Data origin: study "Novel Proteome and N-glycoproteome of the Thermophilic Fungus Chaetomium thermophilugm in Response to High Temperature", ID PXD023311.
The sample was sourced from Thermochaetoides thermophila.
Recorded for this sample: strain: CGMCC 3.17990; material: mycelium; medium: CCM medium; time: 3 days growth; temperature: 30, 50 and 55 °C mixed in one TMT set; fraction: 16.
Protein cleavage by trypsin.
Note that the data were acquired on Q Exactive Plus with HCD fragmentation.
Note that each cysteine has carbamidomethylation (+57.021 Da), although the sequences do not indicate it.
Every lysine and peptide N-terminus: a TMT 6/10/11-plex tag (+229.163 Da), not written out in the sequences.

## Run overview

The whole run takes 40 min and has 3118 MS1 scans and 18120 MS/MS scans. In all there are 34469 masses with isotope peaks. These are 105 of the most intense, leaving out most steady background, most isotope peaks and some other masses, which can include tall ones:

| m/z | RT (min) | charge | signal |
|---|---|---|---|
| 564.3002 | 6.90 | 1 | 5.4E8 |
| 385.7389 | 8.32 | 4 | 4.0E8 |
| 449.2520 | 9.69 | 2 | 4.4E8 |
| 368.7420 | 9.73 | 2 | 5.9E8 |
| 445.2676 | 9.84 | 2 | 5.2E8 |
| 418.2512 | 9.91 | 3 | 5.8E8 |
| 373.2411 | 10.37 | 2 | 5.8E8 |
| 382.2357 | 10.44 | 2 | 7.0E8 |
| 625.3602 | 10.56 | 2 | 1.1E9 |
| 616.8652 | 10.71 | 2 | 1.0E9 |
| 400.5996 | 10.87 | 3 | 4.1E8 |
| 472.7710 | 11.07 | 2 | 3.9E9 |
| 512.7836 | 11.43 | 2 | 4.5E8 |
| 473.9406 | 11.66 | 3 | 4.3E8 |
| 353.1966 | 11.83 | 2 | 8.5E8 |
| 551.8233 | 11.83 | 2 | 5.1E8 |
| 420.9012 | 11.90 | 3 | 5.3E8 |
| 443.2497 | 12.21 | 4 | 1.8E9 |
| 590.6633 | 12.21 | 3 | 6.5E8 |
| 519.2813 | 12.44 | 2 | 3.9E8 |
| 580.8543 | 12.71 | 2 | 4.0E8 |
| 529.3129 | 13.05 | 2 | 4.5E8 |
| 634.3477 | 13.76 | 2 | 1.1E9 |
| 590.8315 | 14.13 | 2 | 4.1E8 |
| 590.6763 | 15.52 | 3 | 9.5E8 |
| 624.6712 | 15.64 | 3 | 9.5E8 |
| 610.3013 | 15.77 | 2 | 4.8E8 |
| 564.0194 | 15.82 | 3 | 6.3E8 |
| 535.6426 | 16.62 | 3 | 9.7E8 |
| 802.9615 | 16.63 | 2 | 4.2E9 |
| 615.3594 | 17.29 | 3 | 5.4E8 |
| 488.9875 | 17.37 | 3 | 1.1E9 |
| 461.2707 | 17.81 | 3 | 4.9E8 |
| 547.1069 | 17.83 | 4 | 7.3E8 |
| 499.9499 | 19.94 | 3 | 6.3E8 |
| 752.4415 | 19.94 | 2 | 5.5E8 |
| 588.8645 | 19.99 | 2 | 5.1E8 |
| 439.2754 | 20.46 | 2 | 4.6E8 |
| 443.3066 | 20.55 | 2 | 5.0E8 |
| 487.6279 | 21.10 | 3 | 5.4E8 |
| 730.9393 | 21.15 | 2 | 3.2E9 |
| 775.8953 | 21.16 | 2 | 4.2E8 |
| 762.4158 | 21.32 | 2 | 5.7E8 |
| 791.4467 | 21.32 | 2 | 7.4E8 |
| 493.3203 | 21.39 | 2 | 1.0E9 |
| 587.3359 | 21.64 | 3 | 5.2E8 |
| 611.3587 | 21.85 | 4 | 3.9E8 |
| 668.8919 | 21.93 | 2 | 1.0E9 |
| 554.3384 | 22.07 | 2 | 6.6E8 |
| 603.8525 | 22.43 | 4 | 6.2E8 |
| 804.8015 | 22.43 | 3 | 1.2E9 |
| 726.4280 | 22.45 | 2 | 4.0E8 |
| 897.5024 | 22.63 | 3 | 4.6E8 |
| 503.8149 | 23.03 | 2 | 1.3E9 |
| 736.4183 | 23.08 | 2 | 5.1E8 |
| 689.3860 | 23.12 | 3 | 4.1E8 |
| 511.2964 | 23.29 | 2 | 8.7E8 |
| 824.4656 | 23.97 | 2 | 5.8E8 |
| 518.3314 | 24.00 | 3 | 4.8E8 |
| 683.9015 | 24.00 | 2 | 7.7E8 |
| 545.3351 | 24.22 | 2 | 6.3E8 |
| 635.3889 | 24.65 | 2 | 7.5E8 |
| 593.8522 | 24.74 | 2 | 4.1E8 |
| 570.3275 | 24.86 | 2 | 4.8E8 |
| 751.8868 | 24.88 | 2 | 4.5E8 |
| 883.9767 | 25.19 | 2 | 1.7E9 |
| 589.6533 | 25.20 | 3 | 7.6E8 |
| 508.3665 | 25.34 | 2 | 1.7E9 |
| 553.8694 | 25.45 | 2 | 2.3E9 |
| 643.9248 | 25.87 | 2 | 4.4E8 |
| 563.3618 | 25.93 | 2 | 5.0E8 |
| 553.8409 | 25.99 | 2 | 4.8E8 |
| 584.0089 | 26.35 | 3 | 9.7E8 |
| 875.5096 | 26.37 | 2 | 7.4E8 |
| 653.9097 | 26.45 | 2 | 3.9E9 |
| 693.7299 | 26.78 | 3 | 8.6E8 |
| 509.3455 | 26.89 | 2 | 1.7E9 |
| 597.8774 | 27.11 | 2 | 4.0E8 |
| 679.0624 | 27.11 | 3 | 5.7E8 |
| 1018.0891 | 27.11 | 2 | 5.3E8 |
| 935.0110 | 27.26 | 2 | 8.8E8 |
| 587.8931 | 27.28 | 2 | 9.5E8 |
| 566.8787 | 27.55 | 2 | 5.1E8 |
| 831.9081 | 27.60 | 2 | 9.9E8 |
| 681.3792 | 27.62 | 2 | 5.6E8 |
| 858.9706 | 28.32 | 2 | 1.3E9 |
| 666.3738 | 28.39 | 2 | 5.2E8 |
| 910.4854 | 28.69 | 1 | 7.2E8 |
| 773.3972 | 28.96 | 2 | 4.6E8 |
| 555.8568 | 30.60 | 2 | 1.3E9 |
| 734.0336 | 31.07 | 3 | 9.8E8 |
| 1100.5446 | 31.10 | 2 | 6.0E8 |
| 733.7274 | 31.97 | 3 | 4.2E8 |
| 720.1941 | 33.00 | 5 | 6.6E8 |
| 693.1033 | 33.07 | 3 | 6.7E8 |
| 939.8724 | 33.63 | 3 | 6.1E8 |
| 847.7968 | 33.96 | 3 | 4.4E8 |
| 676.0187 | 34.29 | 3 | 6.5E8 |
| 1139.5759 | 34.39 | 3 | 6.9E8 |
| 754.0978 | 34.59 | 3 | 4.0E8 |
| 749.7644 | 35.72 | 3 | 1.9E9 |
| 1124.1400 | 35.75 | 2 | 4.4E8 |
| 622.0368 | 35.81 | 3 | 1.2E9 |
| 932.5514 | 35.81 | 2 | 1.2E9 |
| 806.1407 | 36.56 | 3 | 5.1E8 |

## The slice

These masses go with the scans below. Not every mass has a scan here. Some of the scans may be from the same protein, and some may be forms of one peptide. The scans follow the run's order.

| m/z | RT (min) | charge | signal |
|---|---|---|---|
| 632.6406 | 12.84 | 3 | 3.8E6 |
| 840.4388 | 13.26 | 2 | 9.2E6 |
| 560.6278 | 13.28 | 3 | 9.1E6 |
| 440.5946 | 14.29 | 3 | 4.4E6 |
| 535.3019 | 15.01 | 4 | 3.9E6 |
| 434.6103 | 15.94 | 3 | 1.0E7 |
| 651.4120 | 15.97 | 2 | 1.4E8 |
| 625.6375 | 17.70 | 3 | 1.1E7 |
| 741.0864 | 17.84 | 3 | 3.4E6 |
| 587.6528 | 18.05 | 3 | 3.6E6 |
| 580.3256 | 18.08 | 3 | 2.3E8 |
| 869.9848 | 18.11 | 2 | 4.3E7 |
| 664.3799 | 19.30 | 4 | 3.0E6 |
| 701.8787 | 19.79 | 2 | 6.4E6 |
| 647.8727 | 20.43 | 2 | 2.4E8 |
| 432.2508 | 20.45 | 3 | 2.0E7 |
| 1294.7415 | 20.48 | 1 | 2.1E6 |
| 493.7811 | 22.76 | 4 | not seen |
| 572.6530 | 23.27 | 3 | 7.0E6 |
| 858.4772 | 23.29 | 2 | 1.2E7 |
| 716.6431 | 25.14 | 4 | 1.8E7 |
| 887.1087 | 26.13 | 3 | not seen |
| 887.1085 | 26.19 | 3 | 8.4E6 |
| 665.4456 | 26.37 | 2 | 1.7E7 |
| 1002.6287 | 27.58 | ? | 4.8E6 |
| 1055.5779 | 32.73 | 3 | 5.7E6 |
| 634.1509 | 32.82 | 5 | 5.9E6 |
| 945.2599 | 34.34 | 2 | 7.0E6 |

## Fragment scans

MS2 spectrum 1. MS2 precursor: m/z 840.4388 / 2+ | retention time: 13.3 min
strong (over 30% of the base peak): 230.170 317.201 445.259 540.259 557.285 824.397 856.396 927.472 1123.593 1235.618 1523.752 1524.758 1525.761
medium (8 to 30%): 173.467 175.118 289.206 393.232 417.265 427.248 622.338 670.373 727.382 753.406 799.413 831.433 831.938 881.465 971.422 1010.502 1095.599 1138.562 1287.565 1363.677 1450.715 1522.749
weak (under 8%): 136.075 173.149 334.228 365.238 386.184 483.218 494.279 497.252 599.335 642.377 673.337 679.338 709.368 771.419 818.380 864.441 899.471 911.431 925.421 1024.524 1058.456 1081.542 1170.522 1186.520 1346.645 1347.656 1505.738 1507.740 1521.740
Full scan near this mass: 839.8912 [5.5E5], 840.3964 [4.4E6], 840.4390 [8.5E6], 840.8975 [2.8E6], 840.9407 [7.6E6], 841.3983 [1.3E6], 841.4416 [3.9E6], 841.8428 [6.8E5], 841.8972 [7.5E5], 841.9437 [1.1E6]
What each peak is:
y1+ 175.118
tag ion 230.170
a1+ 289.206
b1+ 317.201
y3-NH3+ 386.184
a2+ 417.265
b2-H2O+ 427.248
b2+ 445.259
internal PGAEQ 483.218
y5-NH3+ 540.259
y5+ 557.285
b4+ 599.335
a5+ 642.377
b5+ 670.373
y13-H2O++ 673.337
y7+ 753.406
a6+ 771.419
b6+ 799.413
parent-H2O++ 831.433
parent-H2O++ isotope 831.938
y8-NH3+ 864.441
y8+ 881.465
a7+ 899.471
b7+ 927.472
y9+ 1010.502
b8+ 1024.524
y10+ 1081.542
a9+ 1095.599
b9+ 1123.593
y11+ 1138.562
y12+ 1235.618
y13-NH3+ 1346.645
y13-NH3+ isotope 1347.656
y13+ 1363.677
Call: SQPGAEQPVPGPMR
Conf.: confident, 99%
Protein: Ser/thr protein phosphatase family-like protein (CTHT_0008110, G0RZY9, Chaetomium thermophilum)

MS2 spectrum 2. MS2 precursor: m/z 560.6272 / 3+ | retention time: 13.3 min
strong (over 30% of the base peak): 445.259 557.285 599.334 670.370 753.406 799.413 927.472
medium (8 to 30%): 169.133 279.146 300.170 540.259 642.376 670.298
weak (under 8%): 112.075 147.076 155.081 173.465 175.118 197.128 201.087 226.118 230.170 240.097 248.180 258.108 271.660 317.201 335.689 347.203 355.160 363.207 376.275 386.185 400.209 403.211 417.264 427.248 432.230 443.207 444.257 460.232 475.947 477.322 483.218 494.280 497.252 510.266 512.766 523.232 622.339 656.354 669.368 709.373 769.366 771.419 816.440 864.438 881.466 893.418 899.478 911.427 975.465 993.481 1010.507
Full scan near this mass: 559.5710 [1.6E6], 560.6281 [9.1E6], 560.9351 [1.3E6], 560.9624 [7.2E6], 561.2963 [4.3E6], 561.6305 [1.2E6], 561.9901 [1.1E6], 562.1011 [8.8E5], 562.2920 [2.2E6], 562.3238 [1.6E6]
Same neutral mass as scan 1, in a different charge state and at about the same time. The peaks in common include that scan's b5+, b6+, b7+, y1+, y5+, y7+, y8+ and y9+.
What each peak is:
internal PG 155.081
internal PV-CO 169.133
y1+ 175.118
internal PV 197.128
internal AE 201.087
internal QP 226.118
tag ion 230.170
internal EQ-H2O 240.097
internal EQ 258.108
y5++ 279.146
b1+ 317.201
internal EQP 355.160
y3-NH3+ 386.185
y3+ 403.211
a2+ 417.264
b2-H2O+ 427.248
y4-NH3+ 443.207
b2+ 445.259
y4+ 460.232
internal PGAEQ 483.218
y5-NH3+ 540.259
y5+ 557.285
b4+ 599.334
a5+ 642.376
y6+ 656.354
b5+ 670.370
y7+ 753.406
a6+ 771.419
b6+ 799.413
y8-NH3+ 864.438
y8+ 881.466
a7+ 899.478
b7+ 927.472
y9-NH3+ 993.481
y9+ 1010.507
Call: SQPGAEQPVPGPMR
Conf.: confident, 99%
Protein: Ser/thr protein phosphatase family-like protein (CTHT_0008110, G0RZY9, Chaetomium thermophilum)

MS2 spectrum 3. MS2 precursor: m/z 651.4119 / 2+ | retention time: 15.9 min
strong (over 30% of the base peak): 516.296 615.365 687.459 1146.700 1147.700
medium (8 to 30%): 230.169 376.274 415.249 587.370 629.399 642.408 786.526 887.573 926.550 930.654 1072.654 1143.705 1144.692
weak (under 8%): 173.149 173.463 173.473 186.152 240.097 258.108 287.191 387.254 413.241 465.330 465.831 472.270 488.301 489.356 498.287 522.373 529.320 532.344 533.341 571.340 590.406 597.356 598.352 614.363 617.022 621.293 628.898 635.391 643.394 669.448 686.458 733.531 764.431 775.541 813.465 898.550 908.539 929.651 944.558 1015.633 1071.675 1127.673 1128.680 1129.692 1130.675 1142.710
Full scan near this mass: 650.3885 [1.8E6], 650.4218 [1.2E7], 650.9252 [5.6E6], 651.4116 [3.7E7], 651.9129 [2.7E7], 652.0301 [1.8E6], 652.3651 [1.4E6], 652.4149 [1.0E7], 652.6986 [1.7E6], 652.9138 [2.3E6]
What each peak is:
tag ion 230.169
b1+ 287.191
y1+ 376.274
a2+ 387.254
b2+ 415.249
a3+ 488.301
y2+ 489.356
b3-H2O+ 498.287
b3+ 516.296
a4+ 587.370
y3+ 590.406
b4-H2O+ 597.356
b4+ 615.365
parent-H2O++ 642.408
y4-H2O+ 669.448
y4+ 687.459
y5+ 786.526
b6+ 813.465
y6+ 887.573
a7+ 898.550
b7-H2O+ 908.539
b7+ 926.550
y7+ 1015.633
Call: GQTVPTIK
Conf.: confident, 99%
Protein: Ribosome-associated molecular chaperone SSB1 (SSB1, G0SCU5, Chaetomium thermophilum)

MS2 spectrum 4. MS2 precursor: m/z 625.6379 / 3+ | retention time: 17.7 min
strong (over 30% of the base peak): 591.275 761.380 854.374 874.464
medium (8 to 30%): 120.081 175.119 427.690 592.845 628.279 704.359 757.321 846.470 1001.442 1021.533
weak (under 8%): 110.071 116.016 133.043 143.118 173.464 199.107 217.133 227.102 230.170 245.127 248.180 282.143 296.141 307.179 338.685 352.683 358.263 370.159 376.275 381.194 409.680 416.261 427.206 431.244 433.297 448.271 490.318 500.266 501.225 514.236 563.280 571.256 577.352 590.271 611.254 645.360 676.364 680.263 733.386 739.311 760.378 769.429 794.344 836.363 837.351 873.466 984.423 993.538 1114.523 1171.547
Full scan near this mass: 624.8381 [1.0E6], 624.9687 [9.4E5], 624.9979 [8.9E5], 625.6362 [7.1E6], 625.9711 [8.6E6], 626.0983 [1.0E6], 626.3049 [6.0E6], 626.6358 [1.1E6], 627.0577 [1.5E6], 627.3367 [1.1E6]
What each peak is:
imm(H) 110.071
imm(F) 120.081
imm(C(cam)) 133.043
y1+ 175.119
internal PE-CO 199.107
internal FP-CO 217.133
internal PE 227.102
tag ion 230.170
internal FP 245.127
y7-H2O++ 370.159
y3+ 427.206
y8++ 427.690
b3+ 431.244
y9++ 501.225
y4+ 514.236
a4+ 563.280
y5+ 571.256
b4+ 591.275
y6-NH3+ 611.254
y6+ 628.279
a5+ 676.364
b5+ 704.359
a6+ 733.386
y7-H2O+ 739.311
y7+ 757.321
b6+ 761.380
y8-H2O+ 836.363
y8-NH3+ 837.351
a7+ 846.470
y8+ 854.374
b7+ 874.464
y9-NH3+ 984.423
a8+ 993.538
y9+ 1001.442
b8+ 1021.533
y10+ 1114.523
y11+ 1171.547
Call: SGGCIGIFPEGGSHDR
Conf.: confident, 99%
Protein: Glycerol-3-phosphate O-acyltransferase-like protein (CTHT_0041240, G0SA73, Chaetomium thermophilum)

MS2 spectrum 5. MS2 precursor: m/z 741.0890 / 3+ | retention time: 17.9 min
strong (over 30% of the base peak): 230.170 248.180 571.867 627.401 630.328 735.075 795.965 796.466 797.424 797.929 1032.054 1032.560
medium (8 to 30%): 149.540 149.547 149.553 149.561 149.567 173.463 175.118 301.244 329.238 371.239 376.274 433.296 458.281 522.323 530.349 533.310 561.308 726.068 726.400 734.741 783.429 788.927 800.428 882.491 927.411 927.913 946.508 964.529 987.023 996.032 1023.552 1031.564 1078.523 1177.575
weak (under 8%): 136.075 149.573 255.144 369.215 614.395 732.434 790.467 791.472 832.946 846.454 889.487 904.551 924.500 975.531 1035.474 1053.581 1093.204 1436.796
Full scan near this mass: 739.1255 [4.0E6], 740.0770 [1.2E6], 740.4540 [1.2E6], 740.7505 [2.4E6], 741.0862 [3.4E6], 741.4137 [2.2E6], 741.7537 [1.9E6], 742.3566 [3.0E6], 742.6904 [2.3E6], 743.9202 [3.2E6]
What each peak is:
imm(Y) 136.075
tag ion 230.170
a1+ 301.244
b1+ 329.238
y1+ 376.274
y2+ 433.296
b2+ 458.281
y3+ 530.349
y7++ 571.867
y4+ 627.401
b4+ 630.328
parent-NH3+++ 735.075
y11++ 795.965
y11++ isotope 796.466
b11++ 797.424
b11++ isotope 797.929
b6+ 800.428
y14++ 946.508
b8+ 1078.523
Call: VEGN(+0.98)GLYDASKPPGK via the M+1 peak
Conf.: probable, 90%
Protein: Ser/thr protein phosphatase family-like protein (CTHT_0008110, G0RZY9, Chaetomium thermophilum)

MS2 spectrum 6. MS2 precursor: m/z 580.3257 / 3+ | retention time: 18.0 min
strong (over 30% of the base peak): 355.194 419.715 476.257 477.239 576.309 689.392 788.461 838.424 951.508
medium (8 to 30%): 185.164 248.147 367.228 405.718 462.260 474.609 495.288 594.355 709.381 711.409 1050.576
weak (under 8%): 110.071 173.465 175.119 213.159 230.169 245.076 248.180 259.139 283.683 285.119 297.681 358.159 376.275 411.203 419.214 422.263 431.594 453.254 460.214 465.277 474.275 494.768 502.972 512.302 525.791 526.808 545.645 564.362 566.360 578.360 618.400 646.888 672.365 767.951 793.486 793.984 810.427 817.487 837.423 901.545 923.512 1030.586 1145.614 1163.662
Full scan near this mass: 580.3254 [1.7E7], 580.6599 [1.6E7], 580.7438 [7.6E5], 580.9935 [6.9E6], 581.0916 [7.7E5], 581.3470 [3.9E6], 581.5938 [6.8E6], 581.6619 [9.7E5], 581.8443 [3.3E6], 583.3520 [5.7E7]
What each peak is:
imm(H) 110.071
y1+ 175.119
internal IV-CO 185.164
internal IV 213.159
tag ion 230.169
internal DE 245.076
b2++ 248.147
y2-NH3+ 259.139
b3++ 297.681
b4++ 355.194
internal DEI 358.159
b1+ 367.228
b5-NH3++ 411.203
b5++ 419.715
y5-NH3+ 460.214
b6++ 476.257
y5+ 477.239
b2+ 495.288
b7++ 525.791
a3+ 566.360
y6+ 576.309
b3+ 594.355
y7-NH3+ 672.365
y7+ 689.392
b4+ 709.381
y8+ 788.461
a5+ 810.427
b5+ 838.424
y9+ 901.545
a6+ 923.512
b6+ 951.508
y10+ 1030.586
b7+ 1050.576
y11+ 1145.614
b8+ 1163.662
Call: HQVDEIVLVGGSTR
Conf.: confident, 99%
Protein: Ribosome-associated molecular chaperone SSB1 (SSB1, G0SCU5, Chaetomium thermophilum)

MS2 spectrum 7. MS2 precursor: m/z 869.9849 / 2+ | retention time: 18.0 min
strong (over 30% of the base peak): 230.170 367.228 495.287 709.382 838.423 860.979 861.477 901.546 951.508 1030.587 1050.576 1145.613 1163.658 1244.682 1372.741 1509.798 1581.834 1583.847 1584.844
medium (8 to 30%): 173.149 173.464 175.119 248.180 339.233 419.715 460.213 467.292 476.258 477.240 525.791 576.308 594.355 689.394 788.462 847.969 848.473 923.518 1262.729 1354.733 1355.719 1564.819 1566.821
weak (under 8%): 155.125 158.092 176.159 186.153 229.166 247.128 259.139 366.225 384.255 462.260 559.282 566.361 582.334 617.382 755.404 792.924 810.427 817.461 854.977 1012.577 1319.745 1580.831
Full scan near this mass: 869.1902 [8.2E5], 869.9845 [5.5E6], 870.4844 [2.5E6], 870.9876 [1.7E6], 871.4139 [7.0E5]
Same neutral mass as scan 6, at another charge and at about the same time. Recurring here: scan 6's y1+, y5+, y6+, y7+, y8+, y9+, y10+ and y11+.
What each peak is:
y1-NH3+ 158.092
y1+ 175.119
tag ion 230.170
y2-NH3+ 259.139
a1+ 339.233
b1+ 367.228
y5-NH3+ 460.213
a2+ 467.292
y5+ 477.240
b2+ 495.287
b7++ 525.791
y6-NH3+ 559.282
a3+ 566.361
y6+ 576.308
b8++ 582.334
b3+ 594.355
y7+ 689.394
b4+ 709.382
y8+ 788.462
a5+ 810.427
b5+ 838.423
parent-H2O++ 860.979
parent-NH3++ 861.477
y9+ 901.546
a6+ 923.518
b6+ 951.508
y10-H2O+ 1012.577
y10+ 1030.587
b7+ 1050.576
y11+ 1145.613
b8+ 1163.658
y12+ 1244.682
b9+ 1262.729
b10+ 1319.745
y13-H2O+ 1354.733
y13-NH3+ 1355.719
y13+ 1372.741
Call: HQVDEIVLVGGSTR
Conf.: confident, 99%
Protein: Ribosome-associated molecular chaperone SSB1 (SSB1, G0SCU5, Chaetomium thermophilum)

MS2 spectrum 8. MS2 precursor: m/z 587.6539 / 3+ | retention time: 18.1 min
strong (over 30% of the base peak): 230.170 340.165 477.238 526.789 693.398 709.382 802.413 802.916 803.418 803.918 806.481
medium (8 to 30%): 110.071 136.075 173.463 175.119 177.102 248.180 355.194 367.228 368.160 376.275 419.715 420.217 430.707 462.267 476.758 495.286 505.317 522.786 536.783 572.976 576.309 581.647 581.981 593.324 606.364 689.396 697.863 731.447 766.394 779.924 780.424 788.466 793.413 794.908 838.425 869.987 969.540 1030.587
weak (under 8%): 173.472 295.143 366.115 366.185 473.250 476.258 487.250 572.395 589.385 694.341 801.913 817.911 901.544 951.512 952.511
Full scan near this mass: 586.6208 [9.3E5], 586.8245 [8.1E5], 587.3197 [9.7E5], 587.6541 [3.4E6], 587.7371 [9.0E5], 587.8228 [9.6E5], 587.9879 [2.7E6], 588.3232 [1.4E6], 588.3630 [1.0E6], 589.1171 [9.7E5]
Relative to scan 6, this peptide measures about 21.98 Da heavier. Recurring here: scan 6's b4+, b4++, y1+, y5+, y6+, y7+, y8+ and y9+. Shifted by that mass, divided by the ion's charge: scan 6's b5++ to 430.707, b6++ to 487.250, b7++ to 536.783.
What each peak is:
imm(H) 110.071
y1+ 175.119
tag ion 230.170
b4++ 355.194
b1+ 367.228
y4+ 420.217
b5++ 430.707
y5+ 477.238
b6++ 487.250
b2+ 495.286
y10++ 526.789
b7++ 536.783
y6+ 576.309
parent-H2O+++ 581.647
parent-NH3+++ 581.981
b8++ 593.324
y7+ 689.396
y13++ 697.863
b4+ 709.382
y8+ 788.466
y9+ 901.544
Call: HQVDEIVLVGGSTR + a sodium ion in place of a proton (+21.982 Da) (site open)
Conf.: probable, 90%
Protein: Ribosome-associated molecular chaperone SSB1 (SSB1, G0SCU5, Chaetomium thermophilum)

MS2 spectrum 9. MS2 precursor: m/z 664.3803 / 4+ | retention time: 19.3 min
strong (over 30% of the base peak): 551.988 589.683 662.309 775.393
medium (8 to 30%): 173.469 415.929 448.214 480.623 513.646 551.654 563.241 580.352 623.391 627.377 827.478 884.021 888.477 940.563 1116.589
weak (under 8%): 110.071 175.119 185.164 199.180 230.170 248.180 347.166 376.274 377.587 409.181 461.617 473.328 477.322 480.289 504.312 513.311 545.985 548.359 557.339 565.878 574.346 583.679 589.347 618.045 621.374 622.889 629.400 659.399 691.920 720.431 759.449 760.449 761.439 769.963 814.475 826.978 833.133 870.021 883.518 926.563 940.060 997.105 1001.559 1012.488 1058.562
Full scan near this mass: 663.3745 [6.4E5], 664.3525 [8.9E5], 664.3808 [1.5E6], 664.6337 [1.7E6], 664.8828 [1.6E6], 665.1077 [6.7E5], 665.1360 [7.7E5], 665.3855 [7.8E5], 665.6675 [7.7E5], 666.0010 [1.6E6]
What each peak is:
imm(H) 110.071
y1+ 175.119
tag ion 230.170
y3+ 347.166
b4+++ 377.587
internal DHGV 409.181
b5+++ 415.929
y4+ 448.214
b6+++ 461.617
b7+++ 480.623
b8+++ 513.646
b9+++ 551.988
y5+ 563.241
b4++ 565.878
b10+++ 589.683
b5++ 623.391
b11+++ 627.377
y6+ 662.309
b6++ 691.920
b7++ 720.431
b8++ 769.963
y7+ 775.393
b9++ 827.478
b10++ 884.021
y8+ 888.477
b11++ 940.563
b12++ 997.105
y9+ 1001.559
y10+ 1116.589
Call: KKADDHGVDLLLVDTGDR
Conf.: confident, 99%
Protein: Ser/thr protein phosphatase family-like protein (CTHT_0008110, G0RZY9, Chaetomium thermophilum)

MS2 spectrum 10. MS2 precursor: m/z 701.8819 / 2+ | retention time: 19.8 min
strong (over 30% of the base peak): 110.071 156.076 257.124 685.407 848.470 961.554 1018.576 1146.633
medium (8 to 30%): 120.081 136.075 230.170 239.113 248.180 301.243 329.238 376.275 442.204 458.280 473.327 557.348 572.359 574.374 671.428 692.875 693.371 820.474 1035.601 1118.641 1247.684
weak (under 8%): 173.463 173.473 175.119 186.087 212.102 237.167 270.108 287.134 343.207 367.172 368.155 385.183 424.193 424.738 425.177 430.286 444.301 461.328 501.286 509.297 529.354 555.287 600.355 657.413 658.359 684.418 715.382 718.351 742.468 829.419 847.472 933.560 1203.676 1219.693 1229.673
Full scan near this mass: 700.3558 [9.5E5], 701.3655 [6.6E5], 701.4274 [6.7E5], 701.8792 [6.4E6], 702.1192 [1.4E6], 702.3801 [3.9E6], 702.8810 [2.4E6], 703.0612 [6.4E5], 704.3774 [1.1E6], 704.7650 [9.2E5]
What each peak is:
imm(H) 110.071
imm(Y) 136.075
y1+ 156.076
internal GQ 186.087
tag ion 230.170
y2-H2O+ 239.113
y2+ 257.124
internal GQT 287.134
a1+ 301.243
b1+ 329.238
y3-H2O+ 367.172
y3-NH3+ 368.155
y3+ 385.183
y4-H2O+ 424.193
y4-NH3+ 425.177
a2+ 430.286
y4+ 442.204
b2+ 458.280
a3+ 529.354
y5+ 555.287
b3+ 557.348
a4+ 657.413
b4+ 685.407
parent-H2O++ 692.875
parent-NH3++ 693.371
y6+ 718.351
a5+ 820.474
b5+ 848.470
a6+ 933.560
b6+ 961.554
b7+ 1018.576
a8+ 1118.641
b8+ 1146.633
a9+ 1219.693
b9-H2O+ 1229.673
b9+ 1247.684
Call: VEVQYLGQTH
Conf.: confident, 99%
Protein: Ribosome-associated molecular chaperone SSB1 (SSB1, G0SCU5, Chaetomium thermophilum)

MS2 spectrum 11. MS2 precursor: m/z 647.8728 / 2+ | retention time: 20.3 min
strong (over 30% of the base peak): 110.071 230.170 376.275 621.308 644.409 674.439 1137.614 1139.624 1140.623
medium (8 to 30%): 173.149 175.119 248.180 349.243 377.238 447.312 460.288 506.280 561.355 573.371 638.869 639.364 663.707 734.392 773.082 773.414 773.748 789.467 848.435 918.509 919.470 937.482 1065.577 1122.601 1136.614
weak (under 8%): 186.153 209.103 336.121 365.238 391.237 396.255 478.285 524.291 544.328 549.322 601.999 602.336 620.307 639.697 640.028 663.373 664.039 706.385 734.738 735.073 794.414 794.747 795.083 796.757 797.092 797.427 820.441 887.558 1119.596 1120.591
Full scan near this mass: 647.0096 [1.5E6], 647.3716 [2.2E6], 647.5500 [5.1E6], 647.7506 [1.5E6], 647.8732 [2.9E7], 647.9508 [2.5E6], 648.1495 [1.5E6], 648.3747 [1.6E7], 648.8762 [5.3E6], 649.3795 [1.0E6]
What each peak is:
tag ion 230.170
a1+ 349.243
y1+ 376.275
b1+ 377.238
y2+ 447.312
a2+ 478.285
b2+ 506.280
y3-NH3+ 544.328
y3+ 561.355
b3+ 621.308
parent-H2O++ 638.869
parent-NH3++ 639.364
y4+ 674.439
b4+ 734.392
y5+ 789.467
a5+ 820.441
b5+ 848.435
y6+ 918.509
b6+ 919.470
Call: FEDLNAK
Conf.: confident, 99%
Protein: Ribosome-associated molecular chaperone SSB1 (SSB1, G0SCU5, Chaetomium thermophilum)

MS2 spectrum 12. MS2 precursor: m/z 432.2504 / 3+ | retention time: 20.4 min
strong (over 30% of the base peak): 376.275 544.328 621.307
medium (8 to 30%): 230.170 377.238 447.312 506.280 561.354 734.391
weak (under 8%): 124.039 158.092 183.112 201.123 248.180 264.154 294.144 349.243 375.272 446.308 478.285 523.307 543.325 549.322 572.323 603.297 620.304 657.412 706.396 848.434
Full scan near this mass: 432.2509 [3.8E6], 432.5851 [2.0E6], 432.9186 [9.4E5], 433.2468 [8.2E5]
Same neutral mass as scan 11, at another charge and at about the same time. Recurring here: scan 11's b1+, b2+, b3+, b4+, b5+, y1+, y2+ and y3+.
What each peak is:
tag ion 230.170
a1+ 349.243
y1+ 376.275
b1+ 377.238
y2+ 447.312
a2+ 478.285
b2+ 506.280
y3-NH3+ 544.328
y3+ 561.354
b3-H2O+ 603.297
b3+ 621.307
y4-NH3+ 657.412
a4+ 706.396
b4+ 734.391
b5+ 848.434
Call: FEDLNAK
Conf.: confident, 99%
Protein: Ribosome-associated molecular chaperone SSB1 (SSB1, G0SCU5, Chaetomium thermophilum)

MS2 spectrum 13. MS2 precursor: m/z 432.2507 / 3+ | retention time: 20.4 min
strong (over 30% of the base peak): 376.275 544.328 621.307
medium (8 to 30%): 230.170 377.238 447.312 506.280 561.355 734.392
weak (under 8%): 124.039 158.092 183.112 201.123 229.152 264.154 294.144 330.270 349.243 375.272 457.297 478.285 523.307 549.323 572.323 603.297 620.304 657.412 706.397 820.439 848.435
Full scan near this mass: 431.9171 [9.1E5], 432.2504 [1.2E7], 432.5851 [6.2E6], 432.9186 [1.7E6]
The same neutral mass as scan 11, at another charge and at about the same time. Shared peaks include that scan's b1+, b2+, b3+, b4+, b5+, y1+, y2+ and y3+.
What each peak is:
tag ion 230.170
a1+ 349.243
y1+ 376.275
b1+ 377.238
y2+ 447.312
a2+ 478.285
b2+ 506.280
y3-NH3+ 544.328
y3+ 561.355
b3-H2O+ 603.297
b3+ 621.307
y4-NH3+ 657.412
a4+ 706.397
b4+ 734.392
a5+ 820.439
b5+ 848.435
Call: FEDLNAK
Conf.: confident, 99%
Protein: Ribosome-associated molecular chaperone SSB1 (SSB1, G0SCU5, Chaetomium thermophilum)

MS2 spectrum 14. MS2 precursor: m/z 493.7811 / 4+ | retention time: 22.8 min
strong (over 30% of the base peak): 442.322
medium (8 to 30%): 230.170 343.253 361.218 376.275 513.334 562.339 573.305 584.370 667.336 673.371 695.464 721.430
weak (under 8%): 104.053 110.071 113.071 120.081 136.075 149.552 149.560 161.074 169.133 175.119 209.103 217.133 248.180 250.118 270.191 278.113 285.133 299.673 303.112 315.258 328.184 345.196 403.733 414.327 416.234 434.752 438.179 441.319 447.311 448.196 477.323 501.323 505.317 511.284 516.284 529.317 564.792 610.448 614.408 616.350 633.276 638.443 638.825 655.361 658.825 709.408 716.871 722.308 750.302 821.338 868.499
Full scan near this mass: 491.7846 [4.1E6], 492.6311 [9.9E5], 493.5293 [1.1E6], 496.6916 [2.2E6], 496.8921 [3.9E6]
What each peak is:
imm(M) 104.053
imm(H) 110.071
imm(F) 120.081
imm(Y) 136.075
internal HA 209.103
tag ion 230.170
internal NY-CO 250.118
internal NY 278.113
internal FH 285.133
internal GMN 303.112
a1+ 315.258
b1+ 343.253
y4++ 361.218
y1+ 376.275
a2+ 414.327
y5++ 434.752
b2+ 442.322
internal YFH 448.196
y2+ 513.334
y6++ 516.284
y7-NH3++ 564.792
y7++ 573.305
y3+ 584.370
a4+ 610.448
b4+ 638.443
y8++ 638.825
y9-NH3++ 658.825
y9++ 667.336
b5+ 695.464
y10++ 716.871
y4+ 721.430
y5+ 868.499
Call: IVPVGMNYFHAHK via the M+1 peak
Conf.: confident, 99%
Protein: Glycerol-3-phosphate O-acyltransferase-like protein (CTHT_0041240, G0SA73, Chaetomium thermophilum)

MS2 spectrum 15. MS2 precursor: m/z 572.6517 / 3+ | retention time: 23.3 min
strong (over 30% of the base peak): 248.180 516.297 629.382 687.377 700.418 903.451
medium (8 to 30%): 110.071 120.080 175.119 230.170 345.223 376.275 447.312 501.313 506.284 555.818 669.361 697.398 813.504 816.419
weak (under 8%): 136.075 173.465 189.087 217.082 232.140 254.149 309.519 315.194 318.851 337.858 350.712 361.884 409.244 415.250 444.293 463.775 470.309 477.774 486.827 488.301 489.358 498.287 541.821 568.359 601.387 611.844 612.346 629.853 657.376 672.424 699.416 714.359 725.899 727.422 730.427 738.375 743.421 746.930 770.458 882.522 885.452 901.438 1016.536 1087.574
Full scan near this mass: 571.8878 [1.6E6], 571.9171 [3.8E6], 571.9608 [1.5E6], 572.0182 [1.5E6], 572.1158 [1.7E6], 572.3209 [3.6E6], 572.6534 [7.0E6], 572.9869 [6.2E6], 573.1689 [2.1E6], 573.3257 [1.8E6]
What each peak is:
y1+ 175.119
internal SE-CO 189.087
internal SE 217.082
tag ion 230.170
y2+ 232.140
y3+ 345.223
b2+ 415.250
y4+ 444.293
a3+ 488.301
b3-H2O+ 498.287
y5+ 501.313
b3+ 516.297
a4+ 601.387
b4+ 629.382
y7-H2O+ 669.361
a5+ 672.424
y7+ 687.377
b5+ 700.418
b6+ 813.504
y8+ 816.419
b7-H2O+ 882.522
y9+ 903.451
y10+ 1016.536
y11+ 1087.574
Call: ANTLAISEGEGVLGR
Conf.: confident, 99%
Protein: Methylenetetrahydrofolate reductase-like protein (CTHT_0065570, G0SG99, Chaetomium thermophilum)

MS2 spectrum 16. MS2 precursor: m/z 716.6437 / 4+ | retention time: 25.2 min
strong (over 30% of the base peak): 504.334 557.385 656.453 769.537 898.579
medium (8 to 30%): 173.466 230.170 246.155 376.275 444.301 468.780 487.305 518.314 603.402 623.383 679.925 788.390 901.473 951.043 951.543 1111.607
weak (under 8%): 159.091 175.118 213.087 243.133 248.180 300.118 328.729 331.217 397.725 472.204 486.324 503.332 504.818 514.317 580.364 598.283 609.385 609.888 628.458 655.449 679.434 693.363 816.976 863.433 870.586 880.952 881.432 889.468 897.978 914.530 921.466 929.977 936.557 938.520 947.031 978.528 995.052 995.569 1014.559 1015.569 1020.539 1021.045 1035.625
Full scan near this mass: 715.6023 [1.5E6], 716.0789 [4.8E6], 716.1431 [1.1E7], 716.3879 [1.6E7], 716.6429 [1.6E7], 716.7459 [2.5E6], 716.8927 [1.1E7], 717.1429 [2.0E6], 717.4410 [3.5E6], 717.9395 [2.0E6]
What each peak is: no ion series assigned
Call: unidentified

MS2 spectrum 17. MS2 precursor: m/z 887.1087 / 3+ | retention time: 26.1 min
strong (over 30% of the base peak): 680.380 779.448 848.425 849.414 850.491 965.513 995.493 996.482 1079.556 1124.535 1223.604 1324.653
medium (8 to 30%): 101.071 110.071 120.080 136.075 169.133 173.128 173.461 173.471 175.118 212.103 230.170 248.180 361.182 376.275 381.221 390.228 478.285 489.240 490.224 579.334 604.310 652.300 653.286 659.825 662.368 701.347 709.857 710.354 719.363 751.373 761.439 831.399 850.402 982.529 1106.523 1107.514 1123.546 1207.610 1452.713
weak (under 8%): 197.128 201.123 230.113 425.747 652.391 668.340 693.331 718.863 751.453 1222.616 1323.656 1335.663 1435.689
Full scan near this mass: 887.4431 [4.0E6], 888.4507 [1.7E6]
What each peak is:
imm(Q) 101.071
imm(F) 120.080
imm(Y) 136.075
internal PV-CO 169.133
internal TV-CO 173.128
y1+ 175.118
internal PV 197.128
internal TV 201.123
internal QT-H2O 212.103
internal QT 230.113
tag ion 230.170
y3+ 361.182
b2+ 478.285
y4+ 489.240
b3+ 579.334
y5+ 652.300
b4-H2O+ 662.368
b4+ 680.380
y6+ 751.373
a5+ 751.453
b5-H2O+ 761.439
b5+ 779.448
y7-NH3+ 831.399
y7+ 848.425
b6+ 850.491
b7+ 965.513
y8+ 995.493
b8+ 1079.556
y9-H2O+ 1106.523
y9-NH3+ 1107.514
y9+ 1124.535
b9+ 1207.610
y10+ 1223.604
y11+ 1324.653
b10+ 1335.663
y12-NH3+ 1435.689
y12+ 1452.713
Call: TFTTVADNQQTVQ(+0.98)FPVYQGER
Conf.: probable, 90%
Next best: TFTTVADNQQTVQFPVYQ(+0.98)GER [unlikely, 5%]
Too few site-determining ions to place the modification firmly.
Protein: Ribosome-associated molecular chaperone SSB1 (SSB1, G0SCU5, Chaetomium thermophilum)

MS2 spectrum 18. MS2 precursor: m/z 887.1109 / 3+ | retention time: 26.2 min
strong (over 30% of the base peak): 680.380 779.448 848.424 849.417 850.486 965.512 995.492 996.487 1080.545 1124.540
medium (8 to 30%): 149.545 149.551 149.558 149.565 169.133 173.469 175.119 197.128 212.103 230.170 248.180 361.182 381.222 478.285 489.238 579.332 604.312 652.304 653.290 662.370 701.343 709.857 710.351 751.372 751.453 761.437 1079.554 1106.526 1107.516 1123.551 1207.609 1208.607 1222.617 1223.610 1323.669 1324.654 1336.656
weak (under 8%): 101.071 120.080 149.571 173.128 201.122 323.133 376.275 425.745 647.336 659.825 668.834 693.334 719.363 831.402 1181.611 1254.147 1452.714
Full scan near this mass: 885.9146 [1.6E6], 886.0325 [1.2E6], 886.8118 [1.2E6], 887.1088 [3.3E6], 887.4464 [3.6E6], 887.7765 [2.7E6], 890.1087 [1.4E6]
Same precursor as scan 17 and at about the same time. A modification may sit on another residue here, which would move the fragments between the two sites. The peaks in common include that scan's y1+, y3+, y4+, y5+, y6+, y7+, y8+ and y12+.
What each peak is:
imm(Q) 101.071
imm(F) 120.080
internal PV-CO 169.133
internal TV-CO 173.128
y1+ 175.119
internal PV 197.128
internal TV 201.122
tag ion 230.170
y3+ 361.182
b2+ 478.285
y4+ 489.238
b3+ 579.332
y5+ 652.304
b4-H2O+ 662.370
b4+ 680.380
y6+ 751.372
a5+ 751.453
b5-H2O+ 761.437
b5+ 779.448
y7-NH3+ 831.402
y7+ 848.424
b6+ 850.486
b7+ 965.512
y8+ 995.492
y8+ isotope 996.487
b8+ 1079.554
y9-NH3+ 1106.526
y9+ 1123.551
b9+ 1207.609
y10+ 1222.617
y11+ 1323.669
b10+ 1336.656
y12+ 1452.714
Call: TFTTVADNQQ(+0.98)TVQFPVYQGER
Conf.: probable, 95%
Protein: Ribosome-associated molecular chaperone SSB1 (SSB1, G0SCU5, Chaetomium thermophilum)

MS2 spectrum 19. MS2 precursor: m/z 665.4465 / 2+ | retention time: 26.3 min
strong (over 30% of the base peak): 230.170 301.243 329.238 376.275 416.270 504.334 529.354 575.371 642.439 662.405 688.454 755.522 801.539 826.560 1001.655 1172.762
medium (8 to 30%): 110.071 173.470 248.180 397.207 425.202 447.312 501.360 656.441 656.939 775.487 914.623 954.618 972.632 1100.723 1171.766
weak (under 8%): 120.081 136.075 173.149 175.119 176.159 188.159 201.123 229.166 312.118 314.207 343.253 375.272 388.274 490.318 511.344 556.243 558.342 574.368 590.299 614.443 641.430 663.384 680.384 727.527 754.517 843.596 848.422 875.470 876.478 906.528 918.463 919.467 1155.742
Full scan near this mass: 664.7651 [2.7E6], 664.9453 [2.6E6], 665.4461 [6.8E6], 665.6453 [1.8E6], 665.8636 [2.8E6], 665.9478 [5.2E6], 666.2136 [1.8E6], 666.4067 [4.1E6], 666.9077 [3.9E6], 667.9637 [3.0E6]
What each peak is:
internal SL 201.123
tag ion 230.170
a1+ 301.243
internal SLL 314.207
b1+ 329.238
y1+ 376.275
a2+ 388.274
b2+ 416.270
a3+ 501.360
y2+ 504.334
b3-H2O+ 511.344
b3+ 529.354
y3-NH3+ 558.342
y3+ 575.371
a4+ 614.443
b4+ 642.439
parent-H2O++ 656.441
parent-NH3++ 656.939
y4+ 688.454
a5+ 727.527
b5+ 755.522
y5+ 801.539
b6+ 826.560
y6+ 914.623
b7+ 954.618
y7+ 1001.655
Call: VSLLIAQK
Conf.: confident, 99%
Protein: Glycerol-3-phosphate O-acyltransferase-like protein (CTHT_0041240, G0SA73, Chaetomium thermophilum)

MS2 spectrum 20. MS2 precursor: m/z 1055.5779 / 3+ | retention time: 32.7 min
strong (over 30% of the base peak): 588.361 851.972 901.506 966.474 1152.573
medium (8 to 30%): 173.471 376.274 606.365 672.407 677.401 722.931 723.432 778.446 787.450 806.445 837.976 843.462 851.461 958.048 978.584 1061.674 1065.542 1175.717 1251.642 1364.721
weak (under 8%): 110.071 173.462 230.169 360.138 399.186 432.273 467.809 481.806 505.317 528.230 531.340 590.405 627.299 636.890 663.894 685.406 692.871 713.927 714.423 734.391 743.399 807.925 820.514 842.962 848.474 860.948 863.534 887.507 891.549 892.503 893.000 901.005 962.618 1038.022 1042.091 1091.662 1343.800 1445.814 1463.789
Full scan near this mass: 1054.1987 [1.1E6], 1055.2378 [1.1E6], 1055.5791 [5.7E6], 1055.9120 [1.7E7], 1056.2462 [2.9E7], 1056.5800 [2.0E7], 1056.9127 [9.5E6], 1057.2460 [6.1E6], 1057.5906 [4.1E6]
What each peak is:
imm(H) 110.071
tag ion 230.169
y1+ 376.274
y3+ 590.405
b4+ 685.406
b10++ 692.871
b11-H2O++ 734.391
b11++ 743.399
b12-H2O++ 807.925
y5+ 820.514
b5+ 848.474
y6+ 891.549
y7+ 978.584
y8+ 1091.662
y11+ 1445.814
Call: VEVQYLGQTHTFSPQEISAMVLTK
Conf.: probable, 90%
Protein: Ribosome-associated molecular chaperone SSB1 (SSB1, G0SCU5, Chaetomium thermophilum)

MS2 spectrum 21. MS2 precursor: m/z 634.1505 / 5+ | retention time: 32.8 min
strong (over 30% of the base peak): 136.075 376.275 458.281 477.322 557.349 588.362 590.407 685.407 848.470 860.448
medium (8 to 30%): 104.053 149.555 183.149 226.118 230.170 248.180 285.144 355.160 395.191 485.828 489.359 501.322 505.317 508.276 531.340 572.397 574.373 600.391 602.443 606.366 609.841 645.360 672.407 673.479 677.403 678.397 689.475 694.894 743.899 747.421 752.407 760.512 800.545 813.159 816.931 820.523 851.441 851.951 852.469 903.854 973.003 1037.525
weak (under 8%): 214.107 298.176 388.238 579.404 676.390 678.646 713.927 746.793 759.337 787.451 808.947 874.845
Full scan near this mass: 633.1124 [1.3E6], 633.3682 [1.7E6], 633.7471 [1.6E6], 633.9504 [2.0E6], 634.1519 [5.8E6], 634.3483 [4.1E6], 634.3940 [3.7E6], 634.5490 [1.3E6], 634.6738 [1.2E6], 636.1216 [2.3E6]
What each peak is:
imm(M) 104.053
imm(Y) 136.075
internal PQ 226.118
tag ion 230.170
internal PQE 355.160
y1+ 376.275
b2+ 458.281
y2+ 477.322
b3+ 557.349
y3-H2O+ 572.397
y3+ 590.407
b4+ 685.407
y4+ 689.475
b12++ 816.931
y5+ 820.523
b5+ 848.470
b13-H2O++ 851.441
b13++ 860.448
b15++ 973.003
b16++ 1037.525
Call: VEVQYLGQTHTFSPQEISAMVLTK via the M+2 peak
Conf.: confident, 99%
Protein: Ribosome-associated molecular chaperone SSB1 (SSB1, G0SCU5, Chaetomium thermophilum)

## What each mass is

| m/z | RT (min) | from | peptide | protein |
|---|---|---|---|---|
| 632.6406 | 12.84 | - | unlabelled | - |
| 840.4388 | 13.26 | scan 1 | SQPGAEQPVPGPMR | Ser/thr protein phosphatase family-like protein (G0RZY9) |
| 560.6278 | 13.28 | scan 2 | SQPGAEQPVPGPMR | Ser/thr protein phosphatase family-like protein (G0RZY9) |
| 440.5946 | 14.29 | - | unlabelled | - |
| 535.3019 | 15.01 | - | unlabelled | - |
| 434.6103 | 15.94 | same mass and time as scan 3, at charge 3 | GQTVPTIK | SSB1 |
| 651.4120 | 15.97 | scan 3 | GQTVPTIK | SSB1 |
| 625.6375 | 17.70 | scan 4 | SGGCIGIFPEGGSHDR | Glycerol-3-phosphate O-acyltransferase-like protein (G0SA73) |
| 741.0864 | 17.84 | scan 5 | VEGN(+0.98)GLYDASKPPGK via the M+1 peak | Ser/thr protein phosphatase family-like protein (G0RZY9) |
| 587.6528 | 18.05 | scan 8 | HQVDEIVLVGGSTR and a sodium ion in place of a proton (+21.982 Da), position not fixed by the fragments | SSB1 |
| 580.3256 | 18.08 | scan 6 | HQVDEIVLVGGSTR | SSB1 |
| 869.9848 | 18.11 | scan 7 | HQVDEIVLVGGSTR | SSB1 |
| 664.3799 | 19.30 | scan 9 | KKADDHGVDLLLVDTGDR | Ser/thr protein phosphatase family-like protein (G0RZY9) |
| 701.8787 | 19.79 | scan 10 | VEVQYLGQTH | SSB1 |
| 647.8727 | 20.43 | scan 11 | FEDLNAK | SSB1 |
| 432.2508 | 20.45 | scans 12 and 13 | FEDLNAK | SSB1 |
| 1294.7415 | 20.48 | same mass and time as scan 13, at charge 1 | FEDLNAK | SSB1 |
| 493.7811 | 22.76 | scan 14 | IVPVGMNYFHAHK via the M+1 peak | Glycerol-3-phosphate O-acyltransferase-like protein (G0SA73) |
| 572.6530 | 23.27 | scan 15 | ANTLAISEGEGVLGR | Methylenetetrahydrofolate reductase-like protein (G0SG99) |
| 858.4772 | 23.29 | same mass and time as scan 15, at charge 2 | ANTLAISEGEGVLGR | Methylenetetrahydrofolate reductase-like protein (G0SG99) |
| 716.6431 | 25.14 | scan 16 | unlabelled | - |
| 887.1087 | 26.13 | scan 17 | TFTTVADNQQTVQ(+0.98)FPVYQGER (site uncertain) | SSB1 |
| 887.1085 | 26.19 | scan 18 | TFTTVADNQQ(+0.98)TVQFPVYQGER | SSB1 |
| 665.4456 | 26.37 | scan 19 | VSLLIAQK | Glycerol-3-phosphate O-acyltransferase-like protein (G0SA73) |
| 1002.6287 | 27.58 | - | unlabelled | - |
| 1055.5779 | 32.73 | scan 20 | VEVQYLGQTHTFSPQEISAMVLTK | SSB1 |
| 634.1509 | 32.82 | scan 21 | VEVQYLGQTHTFSPQEISAMVLTK via the M+2 peak | SSB1 |
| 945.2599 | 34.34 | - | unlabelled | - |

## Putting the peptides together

- Scans 1, 2, 5 and 9: 3 peptides of Ser/thr protein phosphatase family-like protein (CTHT_0008110, G0RZY9, Chaetomium thermophilum). These scans cover residues 25-38 and 82-114 of its 622 residues.
- Scans 3, 6, 7, 8, 10, 11, 12, 13, 17, 18, 20 and 21: 6 peptides of Ribosome-associated molecular chaperone SSB1 (SSB1, G0SCU5, Chaetomium thermophilum). These scans cover residues 106-129, 306-312, 333-346, 422-429 and 432-452 of its 614 residues.
- Scans 4, 14 and 19: 3 peptides of Glycerol-3-phosphate O-acyltransferase-like protein (CTHT_0041240, G0SA73, Chaetomium thermophilum). These scans cover residues 67-74, 223-238 and 266-278 of its 759 residues.